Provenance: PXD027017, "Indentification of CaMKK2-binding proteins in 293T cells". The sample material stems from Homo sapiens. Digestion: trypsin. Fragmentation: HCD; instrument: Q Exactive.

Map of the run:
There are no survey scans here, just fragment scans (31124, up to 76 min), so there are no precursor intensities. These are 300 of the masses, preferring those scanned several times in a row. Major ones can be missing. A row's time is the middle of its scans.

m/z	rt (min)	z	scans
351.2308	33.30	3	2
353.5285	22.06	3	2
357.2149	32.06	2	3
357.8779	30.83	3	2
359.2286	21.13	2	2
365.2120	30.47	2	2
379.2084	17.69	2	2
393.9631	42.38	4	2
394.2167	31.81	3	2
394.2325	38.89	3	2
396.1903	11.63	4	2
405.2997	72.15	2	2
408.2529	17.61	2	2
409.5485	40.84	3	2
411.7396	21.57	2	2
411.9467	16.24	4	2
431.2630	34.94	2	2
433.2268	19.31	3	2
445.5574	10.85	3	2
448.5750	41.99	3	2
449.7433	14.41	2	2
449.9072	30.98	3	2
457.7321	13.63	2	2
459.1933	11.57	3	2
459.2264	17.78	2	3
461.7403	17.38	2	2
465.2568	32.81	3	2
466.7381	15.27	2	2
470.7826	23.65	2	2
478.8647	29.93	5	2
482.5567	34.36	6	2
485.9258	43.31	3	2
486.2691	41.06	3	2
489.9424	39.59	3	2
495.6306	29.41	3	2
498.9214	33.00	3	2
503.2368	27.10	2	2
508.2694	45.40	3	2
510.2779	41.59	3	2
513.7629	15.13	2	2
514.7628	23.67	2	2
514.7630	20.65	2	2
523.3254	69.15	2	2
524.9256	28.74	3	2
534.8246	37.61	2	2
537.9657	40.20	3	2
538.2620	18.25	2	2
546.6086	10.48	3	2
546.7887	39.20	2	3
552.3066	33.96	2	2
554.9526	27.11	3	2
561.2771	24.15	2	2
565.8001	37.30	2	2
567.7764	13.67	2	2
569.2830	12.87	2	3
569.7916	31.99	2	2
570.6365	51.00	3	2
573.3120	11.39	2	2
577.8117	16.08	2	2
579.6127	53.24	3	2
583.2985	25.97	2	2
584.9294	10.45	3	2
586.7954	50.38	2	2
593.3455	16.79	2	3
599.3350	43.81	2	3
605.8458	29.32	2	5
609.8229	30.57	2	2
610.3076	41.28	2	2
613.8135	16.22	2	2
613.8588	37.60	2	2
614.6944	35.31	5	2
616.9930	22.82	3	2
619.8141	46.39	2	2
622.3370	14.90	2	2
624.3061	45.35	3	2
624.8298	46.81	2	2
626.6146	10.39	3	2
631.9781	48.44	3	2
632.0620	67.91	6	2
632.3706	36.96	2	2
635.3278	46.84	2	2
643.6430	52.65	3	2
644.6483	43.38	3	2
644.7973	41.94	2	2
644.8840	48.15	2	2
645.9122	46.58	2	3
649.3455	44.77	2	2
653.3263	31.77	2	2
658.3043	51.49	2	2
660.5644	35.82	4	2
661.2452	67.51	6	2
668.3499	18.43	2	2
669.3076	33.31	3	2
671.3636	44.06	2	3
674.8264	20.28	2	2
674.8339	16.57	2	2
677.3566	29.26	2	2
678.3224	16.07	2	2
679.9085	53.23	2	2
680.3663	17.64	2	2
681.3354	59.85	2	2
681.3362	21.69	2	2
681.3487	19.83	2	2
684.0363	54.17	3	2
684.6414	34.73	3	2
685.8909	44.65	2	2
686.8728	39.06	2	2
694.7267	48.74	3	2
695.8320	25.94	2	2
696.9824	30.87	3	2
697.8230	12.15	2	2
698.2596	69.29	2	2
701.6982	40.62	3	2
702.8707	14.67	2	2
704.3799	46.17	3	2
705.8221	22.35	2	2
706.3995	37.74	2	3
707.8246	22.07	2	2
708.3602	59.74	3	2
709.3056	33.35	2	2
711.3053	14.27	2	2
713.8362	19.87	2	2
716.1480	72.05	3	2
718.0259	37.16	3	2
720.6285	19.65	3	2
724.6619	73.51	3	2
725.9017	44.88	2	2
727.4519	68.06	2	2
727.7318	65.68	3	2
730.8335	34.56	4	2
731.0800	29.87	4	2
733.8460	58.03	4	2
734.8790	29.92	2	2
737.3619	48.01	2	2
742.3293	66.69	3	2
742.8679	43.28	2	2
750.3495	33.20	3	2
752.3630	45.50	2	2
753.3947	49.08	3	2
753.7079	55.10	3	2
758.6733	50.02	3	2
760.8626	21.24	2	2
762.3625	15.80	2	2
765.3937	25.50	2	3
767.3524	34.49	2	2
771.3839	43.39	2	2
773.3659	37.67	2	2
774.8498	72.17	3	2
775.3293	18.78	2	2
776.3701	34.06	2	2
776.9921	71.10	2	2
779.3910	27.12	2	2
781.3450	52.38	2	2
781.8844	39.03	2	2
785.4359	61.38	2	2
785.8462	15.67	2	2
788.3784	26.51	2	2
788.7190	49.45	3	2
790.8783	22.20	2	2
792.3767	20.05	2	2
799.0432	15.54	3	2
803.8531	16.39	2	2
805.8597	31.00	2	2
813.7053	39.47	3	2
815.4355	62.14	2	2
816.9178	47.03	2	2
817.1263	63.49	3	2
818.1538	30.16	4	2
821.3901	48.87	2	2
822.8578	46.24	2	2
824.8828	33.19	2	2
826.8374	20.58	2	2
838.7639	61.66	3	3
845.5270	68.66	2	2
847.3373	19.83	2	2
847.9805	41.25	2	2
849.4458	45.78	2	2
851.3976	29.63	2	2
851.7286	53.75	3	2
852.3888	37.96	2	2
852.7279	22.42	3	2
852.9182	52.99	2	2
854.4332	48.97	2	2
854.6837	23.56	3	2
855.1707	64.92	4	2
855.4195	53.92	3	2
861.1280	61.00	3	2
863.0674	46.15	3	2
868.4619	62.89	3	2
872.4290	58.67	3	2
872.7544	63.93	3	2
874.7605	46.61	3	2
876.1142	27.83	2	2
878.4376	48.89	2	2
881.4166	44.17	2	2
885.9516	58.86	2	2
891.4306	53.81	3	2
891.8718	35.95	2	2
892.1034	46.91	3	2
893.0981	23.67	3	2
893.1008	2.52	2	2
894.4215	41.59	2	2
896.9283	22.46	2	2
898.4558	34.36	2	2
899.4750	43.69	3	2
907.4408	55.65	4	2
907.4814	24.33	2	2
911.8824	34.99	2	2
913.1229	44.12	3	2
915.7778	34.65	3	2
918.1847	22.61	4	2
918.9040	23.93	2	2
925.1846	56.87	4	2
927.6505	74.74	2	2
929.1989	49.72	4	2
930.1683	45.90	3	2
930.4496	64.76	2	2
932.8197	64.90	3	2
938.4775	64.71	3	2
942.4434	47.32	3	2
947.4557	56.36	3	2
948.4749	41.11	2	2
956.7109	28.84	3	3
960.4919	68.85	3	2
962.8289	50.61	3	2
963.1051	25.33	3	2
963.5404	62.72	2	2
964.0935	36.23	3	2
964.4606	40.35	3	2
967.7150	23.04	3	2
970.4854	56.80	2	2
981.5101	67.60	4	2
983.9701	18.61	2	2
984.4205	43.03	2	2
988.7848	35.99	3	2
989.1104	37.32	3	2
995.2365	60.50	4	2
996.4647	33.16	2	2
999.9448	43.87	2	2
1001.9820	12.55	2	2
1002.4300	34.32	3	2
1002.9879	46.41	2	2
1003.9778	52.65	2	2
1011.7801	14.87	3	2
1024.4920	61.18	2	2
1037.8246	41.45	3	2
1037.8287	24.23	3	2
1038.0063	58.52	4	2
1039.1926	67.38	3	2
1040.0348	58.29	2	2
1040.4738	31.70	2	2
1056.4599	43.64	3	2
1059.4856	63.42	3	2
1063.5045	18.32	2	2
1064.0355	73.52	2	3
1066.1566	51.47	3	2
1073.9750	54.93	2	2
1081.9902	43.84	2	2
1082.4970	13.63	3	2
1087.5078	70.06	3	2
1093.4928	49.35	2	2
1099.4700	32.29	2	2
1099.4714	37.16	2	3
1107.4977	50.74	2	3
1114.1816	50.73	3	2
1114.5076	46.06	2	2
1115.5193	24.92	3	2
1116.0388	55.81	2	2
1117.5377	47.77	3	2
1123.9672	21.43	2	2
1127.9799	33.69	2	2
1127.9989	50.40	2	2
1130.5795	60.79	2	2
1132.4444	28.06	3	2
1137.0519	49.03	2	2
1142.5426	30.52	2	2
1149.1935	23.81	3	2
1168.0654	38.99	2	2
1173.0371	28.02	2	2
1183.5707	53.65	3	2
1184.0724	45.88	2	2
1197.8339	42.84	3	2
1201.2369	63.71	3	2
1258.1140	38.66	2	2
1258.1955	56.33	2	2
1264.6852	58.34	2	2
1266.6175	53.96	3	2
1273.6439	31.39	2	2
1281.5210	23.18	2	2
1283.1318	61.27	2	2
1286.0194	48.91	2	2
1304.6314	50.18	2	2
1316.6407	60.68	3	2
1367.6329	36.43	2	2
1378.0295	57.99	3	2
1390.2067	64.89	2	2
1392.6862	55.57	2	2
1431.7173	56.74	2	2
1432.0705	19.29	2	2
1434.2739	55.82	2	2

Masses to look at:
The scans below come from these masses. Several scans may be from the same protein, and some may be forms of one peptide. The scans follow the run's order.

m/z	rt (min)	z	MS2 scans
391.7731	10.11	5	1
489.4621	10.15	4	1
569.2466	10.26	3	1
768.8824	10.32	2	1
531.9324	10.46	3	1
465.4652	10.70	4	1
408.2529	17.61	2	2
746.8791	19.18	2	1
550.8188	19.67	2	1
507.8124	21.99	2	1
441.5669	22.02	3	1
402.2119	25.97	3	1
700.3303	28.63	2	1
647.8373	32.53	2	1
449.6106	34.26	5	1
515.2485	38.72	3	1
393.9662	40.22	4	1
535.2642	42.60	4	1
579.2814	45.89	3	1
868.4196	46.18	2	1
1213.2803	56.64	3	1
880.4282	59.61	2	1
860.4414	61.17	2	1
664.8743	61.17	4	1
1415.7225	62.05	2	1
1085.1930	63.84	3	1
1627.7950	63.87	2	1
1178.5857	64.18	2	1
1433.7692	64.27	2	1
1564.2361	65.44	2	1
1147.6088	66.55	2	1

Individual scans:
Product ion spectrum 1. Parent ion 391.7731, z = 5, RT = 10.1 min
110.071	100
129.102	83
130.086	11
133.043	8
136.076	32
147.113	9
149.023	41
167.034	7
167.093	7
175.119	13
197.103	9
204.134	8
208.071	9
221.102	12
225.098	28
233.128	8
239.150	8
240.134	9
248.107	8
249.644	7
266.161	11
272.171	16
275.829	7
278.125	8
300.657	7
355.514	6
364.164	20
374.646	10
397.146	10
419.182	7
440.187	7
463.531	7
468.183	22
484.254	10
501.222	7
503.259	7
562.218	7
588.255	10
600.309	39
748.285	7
Potential peptides:
1. SHDGAVHKPYN[+0.9840]C[+57.0215]SHC[+57.0215]GK - 90%
2. SHDGAVHKPYNC[+57.0215]SHC[+57.0215]GK as its M+1 isotope - 5%
Assignments, taking the likeliest candidate: [(147.113, "y1"), (204.134, "y2"), (364.164, "y3"), (501.222, "y4"), (588.255, "y5"), (748.285, "y6"), (374.646, "y6^2"), (562.218, "y9^2"), (463.531, "y11^3"), (225.098, "b2"), (397.146, "b4"), (468.183, "b5"), (129.102, "y1-H2O"), (130.086, "y1-NH3"), (197.103, "a2"), (440.187, "a5"), (266.161, "internal HK"), (110.071, "imm(H)"), (133.043, "imm(C(cam))"), (136.076, "imm(Y)")]

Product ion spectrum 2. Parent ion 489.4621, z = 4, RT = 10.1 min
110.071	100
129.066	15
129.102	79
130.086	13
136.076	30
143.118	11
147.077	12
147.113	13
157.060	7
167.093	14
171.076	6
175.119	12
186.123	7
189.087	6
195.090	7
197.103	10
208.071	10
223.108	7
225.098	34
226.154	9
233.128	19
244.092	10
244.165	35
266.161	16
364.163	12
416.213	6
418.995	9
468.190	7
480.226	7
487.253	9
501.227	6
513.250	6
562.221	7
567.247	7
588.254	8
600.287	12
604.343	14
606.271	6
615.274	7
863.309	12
The same neutral mass as scan 1, at another charge and at about the same time. Shared peaks include that scan's b2, b5, y1, y3, y4, y5 and y9^2.
Potential peptides:
1. SHDGAVHKPYN[+0.9840]C[+57.0215]SHC[+57.0215]GK - 98%
Assignments: [(147.113, "y1"), (364.163, "y3"), (501.227, "y4"), (588.254, "y5"), (863.309, "y7"), (562.221, "y9^2"), (225.098, "b2"), (468.190, "b5"), (567.247, "b6"), (129.102, "y1-H2O"), (130.086, "y1-NH3"), (186.123, "y2-H2O"), (197.103, "a2"), (129.066, "internal GA"), (226.154, "internal KP"), (244.092, "internal DGA"), (266.161, "internal HK"), (110.071, "imm(H)"), (136.076, "imm(Y)")]

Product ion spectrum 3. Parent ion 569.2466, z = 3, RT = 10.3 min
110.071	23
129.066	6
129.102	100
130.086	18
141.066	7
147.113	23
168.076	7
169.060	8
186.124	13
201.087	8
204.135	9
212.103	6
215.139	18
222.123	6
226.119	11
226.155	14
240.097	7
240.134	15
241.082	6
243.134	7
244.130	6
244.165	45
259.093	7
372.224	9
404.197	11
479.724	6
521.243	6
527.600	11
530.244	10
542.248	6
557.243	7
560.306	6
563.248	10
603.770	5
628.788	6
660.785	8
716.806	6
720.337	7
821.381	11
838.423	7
Potential peptides:
1. QGAENM[+15.9949]THTC[+57.0215]ASGTPK - 99%
Assignments: [(147.113, "y1"), (244.165, "y2"), (560.306, "y6"), (720.337, "y7"), (821.381, "y8"), (479.724, "y9^2"), (530.244, "y10^2"), (603.770, "y11^2"), (660.785, "y12^2"), (129.102, "y1-H2O"), (130.086, "y1-NH3"), (226.155, "y2-H2O"), (521.243, "y10-H2O^2"), (628.788, "y12-CH4SO^2"), (168.076, "b2-H2O"), (169.060, "b2-NH3"), (240.097, "b3-NH3"), (563.248, "precursor-H2O^3"), (129.066, "internal GA"), (201.087, "internal AE"), (110.071, "imm(H)")]

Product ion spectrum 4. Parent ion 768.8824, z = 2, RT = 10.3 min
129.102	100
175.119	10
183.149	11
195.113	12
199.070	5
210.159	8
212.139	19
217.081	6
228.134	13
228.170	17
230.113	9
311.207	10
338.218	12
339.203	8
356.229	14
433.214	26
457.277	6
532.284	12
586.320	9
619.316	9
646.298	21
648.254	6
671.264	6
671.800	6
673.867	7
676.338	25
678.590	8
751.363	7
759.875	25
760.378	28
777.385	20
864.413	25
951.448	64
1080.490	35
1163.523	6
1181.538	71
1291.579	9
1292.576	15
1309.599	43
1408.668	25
Potential peptides:
1. KVQTESSTGSVGSNR - 99%
Assignments: [(175.119, "y1"), (433.214, "y4"), (532.284, "y5"), (619.316, "y6"), (676.338, "y7"), (777.385, "y8"), (864.413, "y9"), (951.448, "y10"), (1080.490, "y11"), (1181.538, "y12"), (1309.599, "y13"), (1408.668, "y14"), (228.170, "b2"), (356.229, "b3"), (457.277, "b4"), (586.320, "b5"), (760.378, "b7"), (1163.523, "y12-H2O"), (1291.579, "y13-H2O"), (1292.576, "y13-NH3"), (646.298, "y13-H2O^2"), (210.159, "b2-H2O"), (338.218, "b3-H2O"), (339.203, "b3-NH3"), (759.875, "precursor-H2O^2"), (199.070, "internal ES-H2O"), (217.081, "internal ES"), (228.134, "internal VQ"), (230.113, "internal QT")]

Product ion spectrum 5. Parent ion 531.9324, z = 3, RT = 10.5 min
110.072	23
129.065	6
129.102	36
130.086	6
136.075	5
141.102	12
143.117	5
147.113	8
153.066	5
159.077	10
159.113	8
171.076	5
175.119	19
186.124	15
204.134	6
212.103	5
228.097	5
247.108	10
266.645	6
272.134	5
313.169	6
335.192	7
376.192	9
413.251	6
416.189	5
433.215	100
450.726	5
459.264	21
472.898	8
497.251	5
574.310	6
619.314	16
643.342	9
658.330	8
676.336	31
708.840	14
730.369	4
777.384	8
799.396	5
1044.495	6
Relative to scan 4, the neutral mass is about 57.03 Da heavier. Recurring here: that scan's y1, y4, y6, y7 and y8. Shifted by that mass: scan 4's b3 to 413.251, b5 to 643.342.
Potential peptides:
1. [+57.0215]-KVQTESSTGSVGSNR - 60%
2. K[+57.0215]VQTESSTGSVGSNR - 25%
Assignments, taking the likeliest candidate: [(175.119, "y1"), (376.192, "y3"), (433.215, "y4"), (266.645, "y5^2"), (619.314, "y6"), (676.336, "y7"), (777.384, "y8"), (186.124, "b1"), (413.251, "b3"), (643.342, "b5"), (730.369, "b6"), (272.134, "y2-NH3"), (416.189, "y4-NH3"), (658.330, "y7-H2O"), (313.169, "b5-H2O^2"), (799.396, "b7-H2O"), (450.726, "b8-H2O^2"), (1044.495, "b10-H2O"), (159.077, "internal TG")]

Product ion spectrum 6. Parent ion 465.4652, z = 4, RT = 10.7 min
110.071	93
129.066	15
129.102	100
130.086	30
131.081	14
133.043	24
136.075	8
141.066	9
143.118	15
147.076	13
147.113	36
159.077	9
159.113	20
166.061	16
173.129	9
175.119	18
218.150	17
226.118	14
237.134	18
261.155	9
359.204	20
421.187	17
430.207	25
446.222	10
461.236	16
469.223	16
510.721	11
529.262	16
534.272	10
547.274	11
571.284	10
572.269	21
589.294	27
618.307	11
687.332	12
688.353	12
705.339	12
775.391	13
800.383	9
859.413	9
Potential peptides:
1. VHSQGPH[+57.0215]HVC[+57.0215]ELC[+57.0215]NK - 20%
2. VHSQGPHH[+57.0215]VC[+57.0215]ELC[+57.0215]NK - 10%
3. [+57.0215]-VHSQGPHHVC[+57.0215]ELC[+57.0215]NK - 5%
Assignments, taking the likeliest candidate: [(147.113, "y1"), (261.155, "y2"), (131.081, "y2^2"), (421.187, "y3"), (534.272, "y4"), (237.134, "b2"), (800.383, "b7"), (469.223, "b8^2"), (129.102, "y1-H2O"), (130.086, "y1-NH3"), (110.071, "imm(H)"), (133.043, "imm(C(cam))")]

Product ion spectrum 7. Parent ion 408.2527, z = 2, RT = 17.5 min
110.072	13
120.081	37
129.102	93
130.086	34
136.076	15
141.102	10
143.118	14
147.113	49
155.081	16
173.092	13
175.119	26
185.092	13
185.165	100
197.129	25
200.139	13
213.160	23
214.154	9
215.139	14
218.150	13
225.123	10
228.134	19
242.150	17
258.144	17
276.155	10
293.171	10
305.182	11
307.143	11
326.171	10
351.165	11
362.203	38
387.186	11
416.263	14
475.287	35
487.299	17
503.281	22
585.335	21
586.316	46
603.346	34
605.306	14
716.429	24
Potential peptides:
1. VLQIGSAK - 99%
Assignments: [(147.113, "y1"), (218.150, "y2"), (305.182, "y3"), (362.203, "y4"), (475.287, "y5"), (603.346, "y6"), (716.429, "y7"), (213.160, "b2"), (129.102, "y1-H2O"), (130.086, "y1-NH3"), (200.139, "y2-H2O"), (173.092, "y4-NH3^2"), (585.335, "y6-H2O"), (586.316, "y6-NH3"), (293.171, "y6-H2O^2"), (185.165, "a2"), (214.154, "internal LQ-CO"), (242.150, "internal LQ"), (258.144, "internal IGS")]

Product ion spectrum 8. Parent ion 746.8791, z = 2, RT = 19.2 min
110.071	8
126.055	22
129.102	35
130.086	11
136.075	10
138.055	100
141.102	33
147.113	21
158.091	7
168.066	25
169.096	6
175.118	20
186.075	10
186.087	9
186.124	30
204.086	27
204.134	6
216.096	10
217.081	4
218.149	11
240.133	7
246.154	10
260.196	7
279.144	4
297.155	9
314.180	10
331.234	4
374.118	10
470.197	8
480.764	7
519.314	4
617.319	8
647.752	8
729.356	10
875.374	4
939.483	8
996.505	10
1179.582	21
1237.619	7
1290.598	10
Potential peptides:
1. [+57.0215]-KQSTDEEVTSLAK - 55%
2. K[+57.0215]QSTDEEVTSLAK - 35%
Assignments, taking the likeliest candidate: [(147.113, "y1"), (218.149, "y2"), (331.234, "y3"), (519.314, "y5"), (1179.582, "y11"), (186.124, "b1"), (314.180, "b2"), (875.374, "b7"), (129.102, "y1-H2O"), (130.086, "y1-NH3"), (1290.598, "y12-NH3"), (297.155, "b2-NH3"), (374.118, "internal DEE")]

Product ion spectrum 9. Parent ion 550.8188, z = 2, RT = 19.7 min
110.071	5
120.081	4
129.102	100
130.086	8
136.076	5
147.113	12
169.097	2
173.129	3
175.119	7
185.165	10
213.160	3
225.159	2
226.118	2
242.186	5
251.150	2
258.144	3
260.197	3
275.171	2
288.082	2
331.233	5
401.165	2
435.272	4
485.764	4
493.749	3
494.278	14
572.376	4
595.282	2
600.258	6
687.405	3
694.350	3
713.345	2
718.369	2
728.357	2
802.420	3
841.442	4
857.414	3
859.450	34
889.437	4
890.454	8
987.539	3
Potential peptides:
1. LKGDDLQAIK - 99%
Assignments: [(147.113, "y1"), (260.197, "y2"), (331.233, "y3"), (572.376, "y5"), (687.405, "y6"), (859.450, "y8"), (987.539, "y9"), (494.278, "y9^2"), (242.186, "b2"), (841.442, "b8"), (129.102, "y1-H2O"), (130.086, "y1-NH3"), (485.764, "y9-NH3^2"), (225.159, "b2-NH3"), (288.082, "internal GDD"), (401.165, "internal GDDL")]

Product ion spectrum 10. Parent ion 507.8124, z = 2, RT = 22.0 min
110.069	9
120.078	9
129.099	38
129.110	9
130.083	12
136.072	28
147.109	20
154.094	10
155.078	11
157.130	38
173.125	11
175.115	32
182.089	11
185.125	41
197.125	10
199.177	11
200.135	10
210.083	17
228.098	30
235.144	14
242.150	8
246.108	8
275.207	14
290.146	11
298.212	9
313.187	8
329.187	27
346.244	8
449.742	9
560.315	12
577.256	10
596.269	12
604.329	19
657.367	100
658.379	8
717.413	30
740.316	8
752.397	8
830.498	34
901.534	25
Potential peptides:
1. IALLEEAKK - 99%
Assignments: [(275.207, "y2"), (346.244, "y3"), (604.329, "y5"), (717.413, "y6"), (830.498, "y7"), (901.534, "y8"), (298.212, "b3")]

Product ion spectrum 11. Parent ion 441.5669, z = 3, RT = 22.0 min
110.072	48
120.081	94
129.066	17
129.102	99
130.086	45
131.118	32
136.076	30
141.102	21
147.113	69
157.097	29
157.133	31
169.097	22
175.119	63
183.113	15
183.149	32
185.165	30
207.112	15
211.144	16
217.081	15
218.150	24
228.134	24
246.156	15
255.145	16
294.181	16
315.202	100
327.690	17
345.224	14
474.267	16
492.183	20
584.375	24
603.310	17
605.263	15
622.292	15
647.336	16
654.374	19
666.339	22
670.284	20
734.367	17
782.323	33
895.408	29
Potential peptides:
1. LC[+57.0215]GDHLQAIPAK - 90%
Assignments: [(147.113, "y1"), (218.150, "y2"), (315.202, "y3"), (895.408, "b8"), (129.102, "y1-H2O"), (130.086, "y1-NH3"), (110.072, "imm(H)")]

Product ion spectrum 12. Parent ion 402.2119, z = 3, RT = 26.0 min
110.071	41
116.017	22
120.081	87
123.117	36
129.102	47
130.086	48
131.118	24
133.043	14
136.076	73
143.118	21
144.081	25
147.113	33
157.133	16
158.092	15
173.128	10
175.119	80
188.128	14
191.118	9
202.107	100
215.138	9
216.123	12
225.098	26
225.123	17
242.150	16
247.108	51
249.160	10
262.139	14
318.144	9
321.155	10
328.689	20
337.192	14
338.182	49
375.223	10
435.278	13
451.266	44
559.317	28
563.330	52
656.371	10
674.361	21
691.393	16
Potential peptides:
1. ISHTLYDLDK - 90%
Assignments: [(147.113, "y1"), (262.139, "y2"), (375.223, "y3"), (338.182, "b3"), (129.102, "y1-H2O"), (130.086, "y1-NH3"), (173.128, "a2"), (110.071, "imm(H)"), (136.076, "imm(Y)")]

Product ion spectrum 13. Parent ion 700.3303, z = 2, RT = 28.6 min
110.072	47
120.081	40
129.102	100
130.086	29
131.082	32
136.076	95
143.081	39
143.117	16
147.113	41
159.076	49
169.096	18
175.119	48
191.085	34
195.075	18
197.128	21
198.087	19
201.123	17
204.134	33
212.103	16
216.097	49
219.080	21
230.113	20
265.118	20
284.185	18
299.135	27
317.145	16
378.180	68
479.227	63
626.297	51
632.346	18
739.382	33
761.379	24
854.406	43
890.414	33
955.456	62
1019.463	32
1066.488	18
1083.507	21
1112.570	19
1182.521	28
Potential peptides:
1. TGGTQTDLFTC[+71.0371]GK - 90%
Assignments: [(147.113, "y1"), (204.134, "y2"), (378.180, "y3"), (479.227, "y4"), (626.297, "y5"), (739.382, "y6"), (854.406, "y7"), (955.456, "y8"), (1083.507, "y9"), (159.076, "b2"), (216.097, "b3"), (317.145, "b4"), (129.102, "y1-H2O"), (130.086, "y1-NH3"), (1066.488, "y9-NH3"), (198.087, "b3-H2O"), (299.135, "b4-H2O"), (131.082, "a2"), (212.103, "internal TQ-H2O"), (230.113, "internal TQ"), (120.081, "imm(F)")]

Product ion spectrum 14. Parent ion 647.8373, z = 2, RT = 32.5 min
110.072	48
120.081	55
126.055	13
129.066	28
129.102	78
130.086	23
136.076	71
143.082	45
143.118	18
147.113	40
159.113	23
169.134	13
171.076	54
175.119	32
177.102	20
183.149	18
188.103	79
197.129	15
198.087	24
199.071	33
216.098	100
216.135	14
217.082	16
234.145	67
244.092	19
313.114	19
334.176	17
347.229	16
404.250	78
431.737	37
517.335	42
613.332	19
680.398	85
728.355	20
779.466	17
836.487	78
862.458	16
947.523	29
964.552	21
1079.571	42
Potential peptides:
1. NTDQGVYLGLSK - 99%
Assignments: [(147.113, "y1"), (234.145, "y2"), (347.229, "y3"), (404.250, "y4"), (517.335, "y5"), (680.398, "y6"), (779.466, "y7"), (836.487, "y8"), (964.552, "y9"), (1079.571, "y10"), (216.098, "b2"), (129.102, "y1-H2O"), (130.086, "y1-NH3"), (216.135, "y2-H2O"), (947.523, "y9-NH3"), (198.087, "b2-H2O"), (199.071, "b2-NH3"), (313.114, "b3-H2O"), (188.103, "a2"), (217.082, "internal TD"), (244.092, "internal DQ"), (334.176, "internal YLG"), (136.076, "imm(Y)")]

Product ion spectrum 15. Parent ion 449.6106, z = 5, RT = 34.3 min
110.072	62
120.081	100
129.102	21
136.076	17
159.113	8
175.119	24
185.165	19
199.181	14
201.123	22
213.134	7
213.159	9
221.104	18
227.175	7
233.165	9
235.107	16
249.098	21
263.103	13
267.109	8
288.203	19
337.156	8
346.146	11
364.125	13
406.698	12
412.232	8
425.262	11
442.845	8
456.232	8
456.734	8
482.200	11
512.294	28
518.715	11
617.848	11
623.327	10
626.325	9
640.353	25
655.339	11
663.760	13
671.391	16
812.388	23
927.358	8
Potential peptides:
1. EHDYRDEHFDFIQSHIR - 90%
Assignments: [(175.119, "y1"), (288.203, "y2"), (425.262, "y3"), (213.134, "y3^2"), (512.294, "y4"), (640.353, "y5"), (267.109, "b2"), (623.327, "y5-NH3"), (249.098, "b2-H2O"), (364.125, "b3-H2O"), (927.358, "b7-H2O"), (663.760, "b10-H2O^2"), (235.107, "internal FD-CO"), (263.103, "internal FD"), (110.072, "imm(H)"), (120.081, "imm(F)"), (136.076, "imm(Y)")]

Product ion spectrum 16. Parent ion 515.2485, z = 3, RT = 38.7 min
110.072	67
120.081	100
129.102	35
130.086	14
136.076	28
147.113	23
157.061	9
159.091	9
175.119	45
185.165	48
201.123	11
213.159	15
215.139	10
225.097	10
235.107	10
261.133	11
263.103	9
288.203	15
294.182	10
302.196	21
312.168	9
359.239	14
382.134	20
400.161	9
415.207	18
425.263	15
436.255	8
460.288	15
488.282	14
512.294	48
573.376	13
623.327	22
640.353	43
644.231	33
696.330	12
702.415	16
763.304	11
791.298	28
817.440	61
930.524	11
Relative to scan 15, the neutral mass is about 700.29 Da lighter. Recurring here: that scan's y1, y2, y3, y4 and y5.
Potential peptides:
1. DEHFDFIQSHIR - 99%
Assignments: [(175.119, "y1"), (288.203, "y2"), (425.263, "y3"), (512.294, "y4"), (640.353, "y5"), (382.134, "b3"), (644.231, "b5"), (791.298, "b6"), (623.327, "y5-NH3"), (312.168, "y5-NH3^2"), (763.304, "a6"), (225.097, "internal SH"), (235.107, "internal FD-CO"), (263.103, "internal FD"), (400.161, "internal HFD"), (110.072, "imm(H)"), (120.081, "imm(F)")]
Looks chimeric with: VLDELTLAR/2 at m/z 515.30, with b2 213.159, y3 359.239, y4 460.288, y5 573.376, y6 702.415, y7 817.440, y8 930.524

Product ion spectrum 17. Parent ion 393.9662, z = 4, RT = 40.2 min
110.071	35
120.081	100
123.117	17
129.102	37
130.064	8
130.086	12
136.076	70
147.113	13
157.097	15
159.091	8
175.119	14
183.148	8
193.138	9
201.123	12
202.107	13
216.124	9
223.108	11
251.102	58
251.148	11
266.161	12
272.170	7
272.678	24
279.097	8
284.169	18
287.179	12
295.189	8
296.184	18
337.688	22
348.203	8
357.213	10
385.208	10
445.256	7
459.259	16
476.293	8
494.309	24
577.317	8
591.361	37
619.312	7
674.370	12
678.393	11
Potential peptides:
1. LKDLFDYSPPLHK - 99%
Assignments: [(147.113, "y1"), (284.169, "y2"), (494.309, "y4"), (591.361, "y5"), (296.184, "y5^2"), (678.393, "y6"), (357.213, "b3"), (129.102, "y1-H2O"), (130.086, "y1-NH3"), (266.161, "y2-H2O"), (223.108, "internal YS-CO"), (251.102, "internal YS"), (251.148, "internal LH"), (279.097, "internal DY"), (348.203, "internal PLH"), (445.256, "internal PPLH"), (110.071, "imm(H)"), (120.081, "imm(F)"), (136.076, "imm(Y)")]

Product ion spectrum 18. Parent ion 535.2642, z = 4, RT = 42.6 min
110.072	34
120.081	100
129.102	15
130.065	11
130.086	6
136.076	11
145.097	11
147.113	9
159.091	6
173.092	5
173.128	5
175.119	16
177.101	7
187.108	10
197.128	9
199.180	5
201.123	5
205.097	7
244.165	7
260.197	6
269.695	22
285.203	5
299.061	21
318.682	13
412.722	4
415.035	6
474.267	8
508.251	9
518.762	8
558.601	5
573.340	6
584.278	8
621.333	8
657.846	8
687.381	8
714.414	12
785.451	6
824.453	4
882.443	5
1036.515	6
Potential peptides:
1. FGFLHEEELPDHNVAVER - 90%
Assignments: [(175.119, "y1"), (474.267, "y4"), (573.340, "y5"), (687.381, "y6"), (412.722, "y7^2"), (1036.515, "y9"), (518.762, "y9^2"), (558.601, "y14^3"), (205.097, "b2"), (177.101, "a2"), (110.072, "imm(H)"), (120.081, "imm(F)")]

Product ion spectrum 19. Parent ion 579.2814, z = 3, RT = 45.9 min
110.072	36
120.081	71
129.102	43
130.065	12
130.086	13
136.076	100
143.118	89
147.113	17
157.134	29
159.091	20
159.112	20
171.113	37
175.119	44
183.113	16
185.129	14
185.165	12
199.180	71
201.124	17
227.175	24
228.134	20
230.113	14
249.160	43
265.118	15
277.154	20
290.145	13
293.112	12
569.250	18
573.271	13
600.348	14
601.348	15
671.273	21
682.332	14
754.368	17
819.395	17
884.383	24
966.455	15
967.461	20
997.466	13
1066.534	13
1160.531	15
Potential peptides:
1. GLEYLYLNVHDEDR - 99%
Assignments: [(175.119, "y1"), (290.145, "y2"), (671.273, "y5"), (884.383, "y7"), (997.466, "y8"), (1160.531, "y9"), (171.113, "b2"), (143.118, "a2"), (573.271, "precursor-H2O^3"), (110.072, "imm(H)"), (136.076, "imm(Y)")]
Looks chimeric with: LLANQQVFHISC[+57.0215]FR/3 at m/z 578.31, with b2 227.175, y4 569.250, y5 682.332, y6 819.395, y7 966.455

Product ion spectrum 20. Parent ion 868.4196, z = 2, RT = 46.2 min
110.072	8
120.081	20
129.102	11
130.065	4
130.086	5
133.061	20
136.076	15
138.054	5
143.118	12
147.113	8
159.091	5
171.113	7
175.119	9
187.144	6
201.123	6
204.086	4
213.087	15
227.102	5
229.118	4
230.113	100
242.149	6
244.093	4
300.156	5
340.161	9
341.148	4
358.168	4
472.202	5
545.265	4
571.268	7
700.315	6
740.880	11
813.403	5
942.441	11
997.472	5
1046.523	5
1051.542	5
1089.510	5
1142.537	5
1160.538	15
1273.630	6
Same neutral mass as scan 19, at another charge and at about the same time. Recurring here: that scan's b2, y1, y8 and y9.
Potential peptides:
1. GLEYLYLNVHDEDR - 90%
Assignments: [(175.119, "y1"), (997.472, "y8"), (1160.538, "y9"), (1273.630, "y10"), (171.113, "b2"), (300.156, "b3"), (143.118, "a2"), (110.072, "imm(H)"), (136.076, "imm(Y)")]

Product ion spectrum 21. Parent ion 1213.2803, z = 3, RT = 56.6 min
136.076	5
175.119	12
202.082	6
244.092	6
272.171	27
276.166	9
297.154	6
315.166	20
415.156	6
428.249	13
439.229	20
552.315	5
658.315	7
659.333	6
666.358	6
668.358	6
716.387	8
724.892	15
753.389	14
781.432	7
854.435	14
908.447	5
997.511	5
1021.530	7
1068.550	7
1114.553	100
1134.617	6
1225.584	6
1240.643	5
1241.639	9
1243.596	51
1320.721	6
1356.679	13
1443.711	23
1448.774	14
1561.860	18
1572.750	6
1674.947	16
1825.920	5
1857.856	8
Potential peptides: unassigned

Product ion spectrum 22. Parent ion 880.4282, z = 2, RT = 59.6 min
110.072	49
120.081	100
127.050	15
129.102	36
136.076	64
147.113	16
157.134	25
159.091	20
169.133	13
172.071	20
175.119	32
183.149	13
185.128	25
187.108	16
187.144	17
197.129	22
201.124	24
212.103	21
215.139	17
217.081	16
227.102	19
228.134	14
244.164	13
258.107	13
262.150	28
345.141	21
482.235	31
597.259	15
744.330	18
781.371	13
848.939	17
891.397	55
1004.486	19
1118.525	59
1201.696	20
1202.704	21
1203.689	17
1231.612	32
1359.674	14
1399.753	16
Potential peptides:
1. ALSEQINIFFDYSGR - 90%
Assignments: [(175.119, "y1"), (482.235, "y4"), (597.259, "y5"), (744.330, "y6"), (891.397, "y7"), (1004.486, "y8"), (1118.525, "y9"), (1231.612, "y10"), (1359.674, "y11"), (185.128, "b2"), (157.134, "a2"), (244.164, "a3"), (201.124, "internal LS"), (217.081, "internal SE"), (228.134, "internal IN"), (258.107, "internal EQ"), (345.141, "internal SEQ"), (120.081, "imm(F)"), (136.076, "imm(Y)")]

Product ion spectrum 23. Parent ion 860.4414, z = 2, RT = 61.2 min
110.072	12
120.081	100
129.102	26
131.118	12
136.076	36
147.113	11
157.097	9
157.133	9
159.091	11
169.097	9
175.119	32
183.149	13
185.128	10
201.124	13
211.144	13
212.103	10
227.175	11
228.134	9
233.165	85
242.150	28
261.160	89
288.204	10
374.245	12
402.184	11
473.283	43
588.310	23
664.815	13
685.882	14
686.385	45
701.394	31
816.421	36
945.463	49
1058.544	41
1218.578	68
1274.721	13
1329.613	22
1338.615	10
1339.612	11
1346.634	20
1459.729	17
Potential peptides:
1. FLLQC[+57.0215]LEDLDANLR - 99%
Assignments: [(175.119, "y1"), (288.204, "y2"), (473.283, "y4"), (588.310, "y5"), (701.394, "y6"), (816.421, "y7"), (945.463, "y8"), (1058.544, "y9"), (1218.578, "y10"), (1346.634, "y11"), (1459.729, "y12"), (261.160, "b2"), (374.245, "b3"), (1329.613, "y11-NH3"), (664.815, "y11-H2O^2"), (233.165, "a2"), (227.175, "internal LL"), (228.134, "internal NL"), (242.150, "internal LQ"), (402.184, "internal LQC[+57.0215]"), (120.081, "imm(F)")]

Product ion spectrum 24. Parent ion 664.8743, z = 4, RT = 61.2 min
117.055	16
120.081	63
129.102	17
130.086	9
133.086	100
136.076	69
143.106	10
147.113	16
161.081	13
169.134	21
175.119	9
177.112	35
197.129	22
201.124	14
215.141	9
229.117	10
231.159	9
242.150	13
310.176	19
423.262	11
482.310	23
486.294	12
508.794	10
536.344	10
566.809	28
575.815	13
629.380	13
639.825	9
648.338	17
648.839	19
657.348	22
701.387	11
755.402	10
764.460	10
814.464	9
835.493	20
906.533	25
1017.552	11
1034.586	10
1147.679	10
Potential peptides:
1. QKHDGTVGLLTYPVLQAADILLYK - 90%
Assignments: [(147.113, "y1"), (310.176, "y2"), (423.262, "y3"), (536.344, "y4"), (764.460, "y6"), (835.493, "y7"), (906.533, "y8"), (1034.586, "y9"), (1147.679, "y10"), (575.815, "b11^2"), (657.348, "b12^2"), (755.402, "b14^2"), (129.102, "y1-H2O"), (130.086, "y1-NH3"), (1017.552, "y9-NH3"), (508.794, "y9-H2O^2"), (120.081, "b2-H2O^2"), (566.809, "b11-H2O^2"), (648.338, "b12-H2O^2"), (648.839, "b12-NH3^2"), (169.134, "internal PV-CO"), (197.129, "internal PV"), (201.124, "internal TV"), (215.141, "internal LT"), (229.117, "internal DI"), (242.150, "internal LQ"), (136.076, "imm(Y)")]

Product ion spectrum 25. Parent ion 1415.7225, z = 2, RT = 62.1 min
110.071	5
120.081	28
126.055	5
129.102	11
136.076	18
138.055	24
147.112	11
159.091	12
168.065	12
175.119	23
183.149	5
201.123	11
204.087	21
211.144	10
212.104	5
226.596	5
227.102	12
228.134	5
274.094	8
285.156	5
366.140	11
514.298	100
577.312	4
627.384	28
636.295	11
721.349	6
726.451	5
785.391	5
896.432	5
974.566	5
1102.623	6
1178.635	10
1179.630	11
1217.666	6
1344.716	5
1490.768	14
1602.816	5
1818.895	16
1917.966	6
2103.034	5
Potential peptides:
1. VVGQTGWGQVAEQSWDQTFVIPLER - 90%
Assignments: [(175.119, "y1"), (514.298, "y4"), (627.384, "y5"), (726.451, "y6"), (974.566, "y8"), (1102.623, "y9"), (1217.666, "y10"), (1490.768, "y12"), (1818.895, "y15"), (1917.966, "y16"), (2103.034, "y18"), (785.391, "b8"), (896.432, "b9-NH3"), (183.149, "internal IP-CO"), (211.144, "internal IP"), (228.134, "internal QV"), (285.156, "internal VGQ"), (120.081, "imm(F)"), (159.091, "imm(W)")]

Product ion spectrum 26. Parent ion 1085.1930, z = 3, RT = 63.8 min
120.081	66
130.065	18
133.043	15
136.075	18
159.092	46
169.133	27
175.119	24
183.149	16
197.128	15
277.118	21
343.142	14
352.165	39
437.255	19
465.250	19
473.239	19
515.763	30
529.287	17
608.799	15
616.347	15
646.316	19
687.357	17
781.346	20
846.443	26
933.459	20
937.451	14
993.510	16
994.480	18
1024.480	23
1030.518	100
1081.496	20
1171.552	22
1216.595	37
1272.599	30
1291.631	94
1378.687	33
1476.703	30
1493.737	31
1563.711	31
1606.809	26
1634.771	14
Potential peptides:
1. YGVPSLEELGFDTDGLSSAVWPGGETEALTR - 60%
Assignments: [(175.119, "y1"), (933.459, "y9"), (1030.518, "y10"), (515.763, "y10^2"), (1216.595, "y11"), (608.799, "y11^2"), (120.081, "imm(F)"), (136.075, "imm(Y)"), (159.092, "imm(W)")]

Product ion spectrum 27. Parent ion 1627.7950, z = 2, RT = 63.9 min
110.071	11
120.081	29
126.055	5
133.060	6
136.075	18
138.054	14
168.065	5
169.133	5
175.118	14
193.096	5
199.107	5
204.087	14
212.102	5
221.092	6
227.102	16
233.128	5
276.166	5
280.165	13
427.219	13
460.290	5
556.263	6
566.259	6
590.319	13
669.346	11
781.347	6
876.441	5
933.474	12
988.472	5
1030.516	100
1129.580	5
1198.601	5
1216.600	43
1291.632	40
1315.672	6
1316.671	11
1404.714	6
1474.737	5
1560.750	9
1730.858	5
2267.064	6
Potential peptides:
1. YGVPSLEELGFDTDGLSSAVWPGGETEALTR as its M+1 isotope - 90%
Assignments: [(175.118, "y1"), (276.166, "y2"), (460.290, "y4"), (876.441, "y8"), (933.474, "y9"), (1030.516, "y10"), (1216.600, "y11"), (1315.672, "y12"), (1560.750, "y15"), (1730.858, "y17"), (221.092, "b2"), (1198.601, "y11-H2O"), (193.096, "a2"), (212.102, "internal PGG"), (427.219, "internal PSLE"), (556.263, "internal PSLEE"), (669.346, "internal PSLEEL"), (120.081, "imm(F)"), (136.075, "imm(Y)"), (1316.671, "y12+i")]

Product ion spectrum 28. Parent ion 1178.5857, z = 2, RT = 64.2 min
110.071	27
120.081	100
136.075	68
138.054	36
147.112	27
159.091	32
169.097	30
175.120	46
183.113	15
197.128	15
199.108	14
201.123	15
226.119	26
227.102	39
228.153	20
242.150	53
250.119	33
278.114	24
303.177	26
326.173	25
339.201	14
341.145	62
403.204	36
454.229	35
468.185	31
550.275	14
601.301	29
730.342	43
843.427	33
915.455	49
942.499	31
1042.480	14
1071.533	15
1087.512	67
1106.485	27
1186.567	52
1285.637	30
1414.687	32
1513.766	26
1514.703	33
Potential peptides:
1. DPAGIFELVEVVGN[+0.9840]GTYGQVYK - 98%
Assignments: [(147.112, "y1"), (915.455, "y8"), (1087.512, "y10"), (1186.567, "y11"), (1285.637, "y12"), (1414.687, "y13"), (1513.766, "y14"), (341.145, "b4"), (454.229, "b5"), (601.301, "b6"), (730.342, "b7"), (843.427, "b8"), (942.499, "b9"), (1071.533, "b10"), (169.097, "internal PA"), (226.119, "internal PAG"), (242.150, "internal AGI"), (339.201, "internal PAGI"), (120.081, "imm(F)"), (136.075, "imm(Y)")]

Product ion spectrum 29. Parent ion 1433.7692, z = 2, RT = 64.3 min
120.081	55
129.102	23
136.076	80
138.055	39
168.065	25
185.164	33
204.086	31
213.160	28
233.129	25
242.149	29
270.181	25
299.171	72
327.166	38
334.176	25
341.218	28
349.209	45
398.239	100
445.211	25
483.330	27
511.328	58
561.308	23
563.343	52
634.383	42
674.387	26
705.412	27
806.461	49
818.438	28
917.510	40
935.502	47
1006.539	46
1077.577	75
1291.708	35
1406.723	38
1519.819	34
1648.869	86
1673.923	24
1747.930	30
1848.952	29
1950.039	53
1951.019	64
Potential peptides:
1. VIQGLYSGVTTVELDTLAAETAATLTTK - 99%
Assignments: [(349.209, "y3"), (563.343, "y5"), (634.383, "y6"), (705.412, "y7"), (806.461, "y8"), (935.502, "y9"), (1006.539, "y10"), (1077.577, "y11"), (1291.708, "y13"), (1406.723, "y14"), (1519.819, "y15"), (1648.869, "y16"), (1747.930, "y17"), (1950.039, "y19"), (213.160, "b2"), (341.218, "b3"), (398.239, "b4"), (511.328, "b5"), (674.387, "b6"), (818.438, "b8"), (917.510, "b9"), (129.102, "y1-H2O"), (185.164, "a2"), (483.330, "a5"), (242.149, "internal IQ"), (299.171, "internal IQG"), (334.176, "internal GLY"), (136.076, "imm(Y)")]

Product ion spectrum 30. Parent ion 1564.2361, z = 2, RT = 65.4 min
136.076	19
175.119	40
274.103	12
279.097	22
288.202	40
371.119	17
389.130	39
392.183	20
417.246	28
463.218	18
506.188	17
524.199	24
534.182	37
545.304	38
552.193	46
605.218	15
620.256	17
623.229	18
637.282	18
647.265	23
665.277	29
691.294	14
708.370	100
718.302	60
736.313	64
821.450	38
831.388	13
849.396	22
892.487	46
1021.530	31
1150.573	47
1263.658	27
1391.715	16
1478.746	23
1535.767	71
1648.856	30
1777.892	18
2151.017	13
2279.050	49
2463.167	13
Potential peptides:
1. TGDDYIAIGADEEELGSQIEEAIYQEIR - 99%
Assignments: [(175.119, "y1"), (288.202, "y2"), (417.246, "y3"), (545.304, "y4"), (708.370, "y5"), (821.450, "y6"), (892.487, "y7"), (1021.530, "y8"), (1150.573, "y9"), (1263.658, "y10"), (1391.715, "y11"), (1478.746, "y12"), (1535.767, "y13"), (1648.856, "y14"), (1777.892, "y15"), (2151.017, "y18"), (2279.050, "y20"), (2463.167, "y22"), (274.103, "b3"), (389.130, "b4"), (552.193, "b5"), (665.277, "b6"), (736.313, "b7"), (849.396, "b8"), (371.119, "b4-H2O"), (534.182, "b5-H2O"), (647.265, "b6-H2O"), (718.302, "b7-H2O"), (831.388, "b8-H2O"), (524.199, "a5"), (637.282, "a6"), (279.097, "internal DY"), (392.183, "internal DYI"), (463.218, "internal DYIA"), (136.076, "imm(Y)")]

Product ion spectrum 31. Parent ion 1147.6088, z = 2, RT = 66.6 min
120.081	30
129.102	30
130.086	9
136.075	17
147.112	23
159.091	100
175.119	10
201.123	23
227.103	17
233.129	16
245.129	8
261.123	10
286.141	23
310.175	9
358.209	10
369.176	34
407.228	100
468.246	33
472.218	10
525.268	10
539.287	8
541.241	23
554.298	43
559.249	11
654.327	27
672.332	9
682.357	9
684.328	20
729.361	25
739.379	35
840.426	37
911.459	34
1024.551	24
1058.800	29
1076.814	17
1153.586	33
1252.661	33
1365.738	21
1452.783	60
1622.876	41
Potential peptides:
1. ADVWSLGISLVELATGQFPYK - 99%
Assignments: [(147.112, "y1"), (310.175, "y2"), (407.228, "y3"), (554.298, "y4"), (682.357, "y5"), (739.379, "y6"), (840.426, "y7"), (911.459, "y8"), (1024.551, "y9"), (1153.586, "y10"), (1252.661, "y11"), (1365.738, "y12"), (1452.783, "y13"), (1622.876, "y15"), (286.141, "b3"), (472.218, "b4"), (559.249, "b5"), (672.332, "b6"), (729.361, "b7"), (129.102, "y1-H2O"), (130.086, "y1-NH3"), (541.241, "b5-H2O"), (654.327, "b6-H2O"), (201.123, "internal SL"), (233.129, "internal PY-CO"), (245.129, "internal FP"), (261.123, "internal PY"), (120.081, "imm(F)"), (136.075, "imm(Y)"), (159.091, "imm(W)")]

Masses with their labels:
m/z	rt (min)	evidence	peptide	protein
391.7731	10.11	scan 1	SHDGAVHKPYN[+0.9840]C[+57.0215]SHC[+57.0215]GK	MAZ
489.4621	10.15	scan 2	SHDGAVHKPYN[+0.9840]C[+57.0215]SHC[+57.0215]GK	MAZ
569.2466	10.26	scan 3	QGAENM[+15.9949]THTC[+57.0215]ASGTPK	PKN3
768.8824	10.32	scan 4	KVQTESSTGSVGSNR	PELO
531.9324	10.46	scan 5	[+57.0215]-KVQTESSTGSVGSNR (uncertain)	PELO, if the peptide is right
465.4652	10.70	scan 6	VHSQGPH[+57.0215]HVC[+57.0215]ELC[+57.0215]NK (only a guess)	MAZ, if the peptide is right
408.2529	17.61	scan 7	VLQIGSAK	WARS2
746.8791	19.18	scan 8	[+57.0215]-KQSTDEEVTSLAK (site uncertain)	TCEA1
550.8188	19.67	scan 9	LKGDDLQAIK	HNRNPC (or a close relative)
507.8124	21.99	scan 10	IALLEEAKK	RDX
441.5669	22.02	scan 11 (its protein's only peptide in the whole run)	LC[+57.0215]GDHLQAIPAK	UNG (rests on one peptide)
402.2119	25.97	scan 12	ISHTLYDLDK	CRY1
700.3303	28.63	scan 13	TGGTQTDLFTC[+71.0371]GK	TCEA1 (or a close relative)
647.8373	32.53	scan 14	NTDQGVYLGLSK	STX5
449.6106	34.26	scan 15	EHDYRDEHFDFIQSHIR	DYNC1LI1
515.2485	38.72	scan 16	DEHFDFIQSHIR	DYNC1LI1
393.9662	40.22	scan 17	LKDLFDYSPPLHK	BCLAF1
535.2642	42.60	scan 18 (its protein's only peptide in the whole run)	FGFLHEEELPDHNVAVER	USP6NL (rests on one peptide)
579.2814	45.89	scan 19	GLEYLYLNVHDEDR	DYNC1LI1
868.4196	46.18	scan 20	GLEYLYLNVHDEDR	DYNC1LI1
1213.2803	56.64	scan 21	not assigned	-
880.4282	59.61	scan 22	ALSEQINIFFDYSGR	DYNC1I2
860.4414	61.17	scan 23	FLLQC[+57.0215]LEDLDANLR	CRY1
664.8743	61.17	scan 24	QKHDGTVGLLTYPVLQAADILLYK	WARS2
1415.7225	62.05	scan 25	VVGQTGWGQVAEQSWDQTFVIPLER	PKN3
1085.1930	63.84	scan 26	YGVPSLEELGFDTDGLSSAVWPGGETEALTR (uncertain)	CRY1, if the peptide is right
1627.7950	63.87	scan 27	YGVPSLEELGFDTDGLSSAVWPGGETEALTR as its M+1 isotope	CRY1
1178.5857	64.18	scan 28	DPAGIFELVEVVGN[+0.9840]GTYGQVYK	MAP4K4 (or a close relative)
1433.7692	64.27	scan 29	VIQGLYSGVTTVELDTLAAETAATLTTK	RRM1
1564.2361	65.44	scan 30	TGDDYIAIGADEEELGSQIEEAIYQEIR	TCEA1
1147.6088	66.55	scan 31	ADVWSLGISLVELATGQFPYK	MAP2K7

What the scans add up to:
- Scans 3 and 25: 2 peptides of Serine/threonine-protein kinase N3 (PKN3, Q6P5Z2). These scans cover residues 122-137 and 340-364 of its 889 residues.
- Scans 7 and 24: 2 peptides of Tryptophan--tRNA ligase, mitochondrial (WARS2, Q9UGM6). These scans cover residues 149-172 and 334-341 of its 360 residues.
- Scans 8, 13 and 30: 3 peptides of Transcription elongation factor A protein 1 (TCEA1, P23193). These scans cover residues 55-67, 154-181 and 253-265 of its 301 residues. 1 of the peptides could also come from a close relative.
- Scans 12, 23 and 27: 3 peptides of Cryptochrome-1 (CRY1, Q16526). These scans cover residues 54-67, 128-137 and 190-220 of its 586 residues. Scan 26 may belong here too.
- Scans 15, 16, 19 and 20: 3 peptides of Cytoplasmic dynein 1 light intermediate chain 1 (DYNC1LI1, Q9Y6G9). These scans cover residues 98-111 and 256-272 of its 523 residues.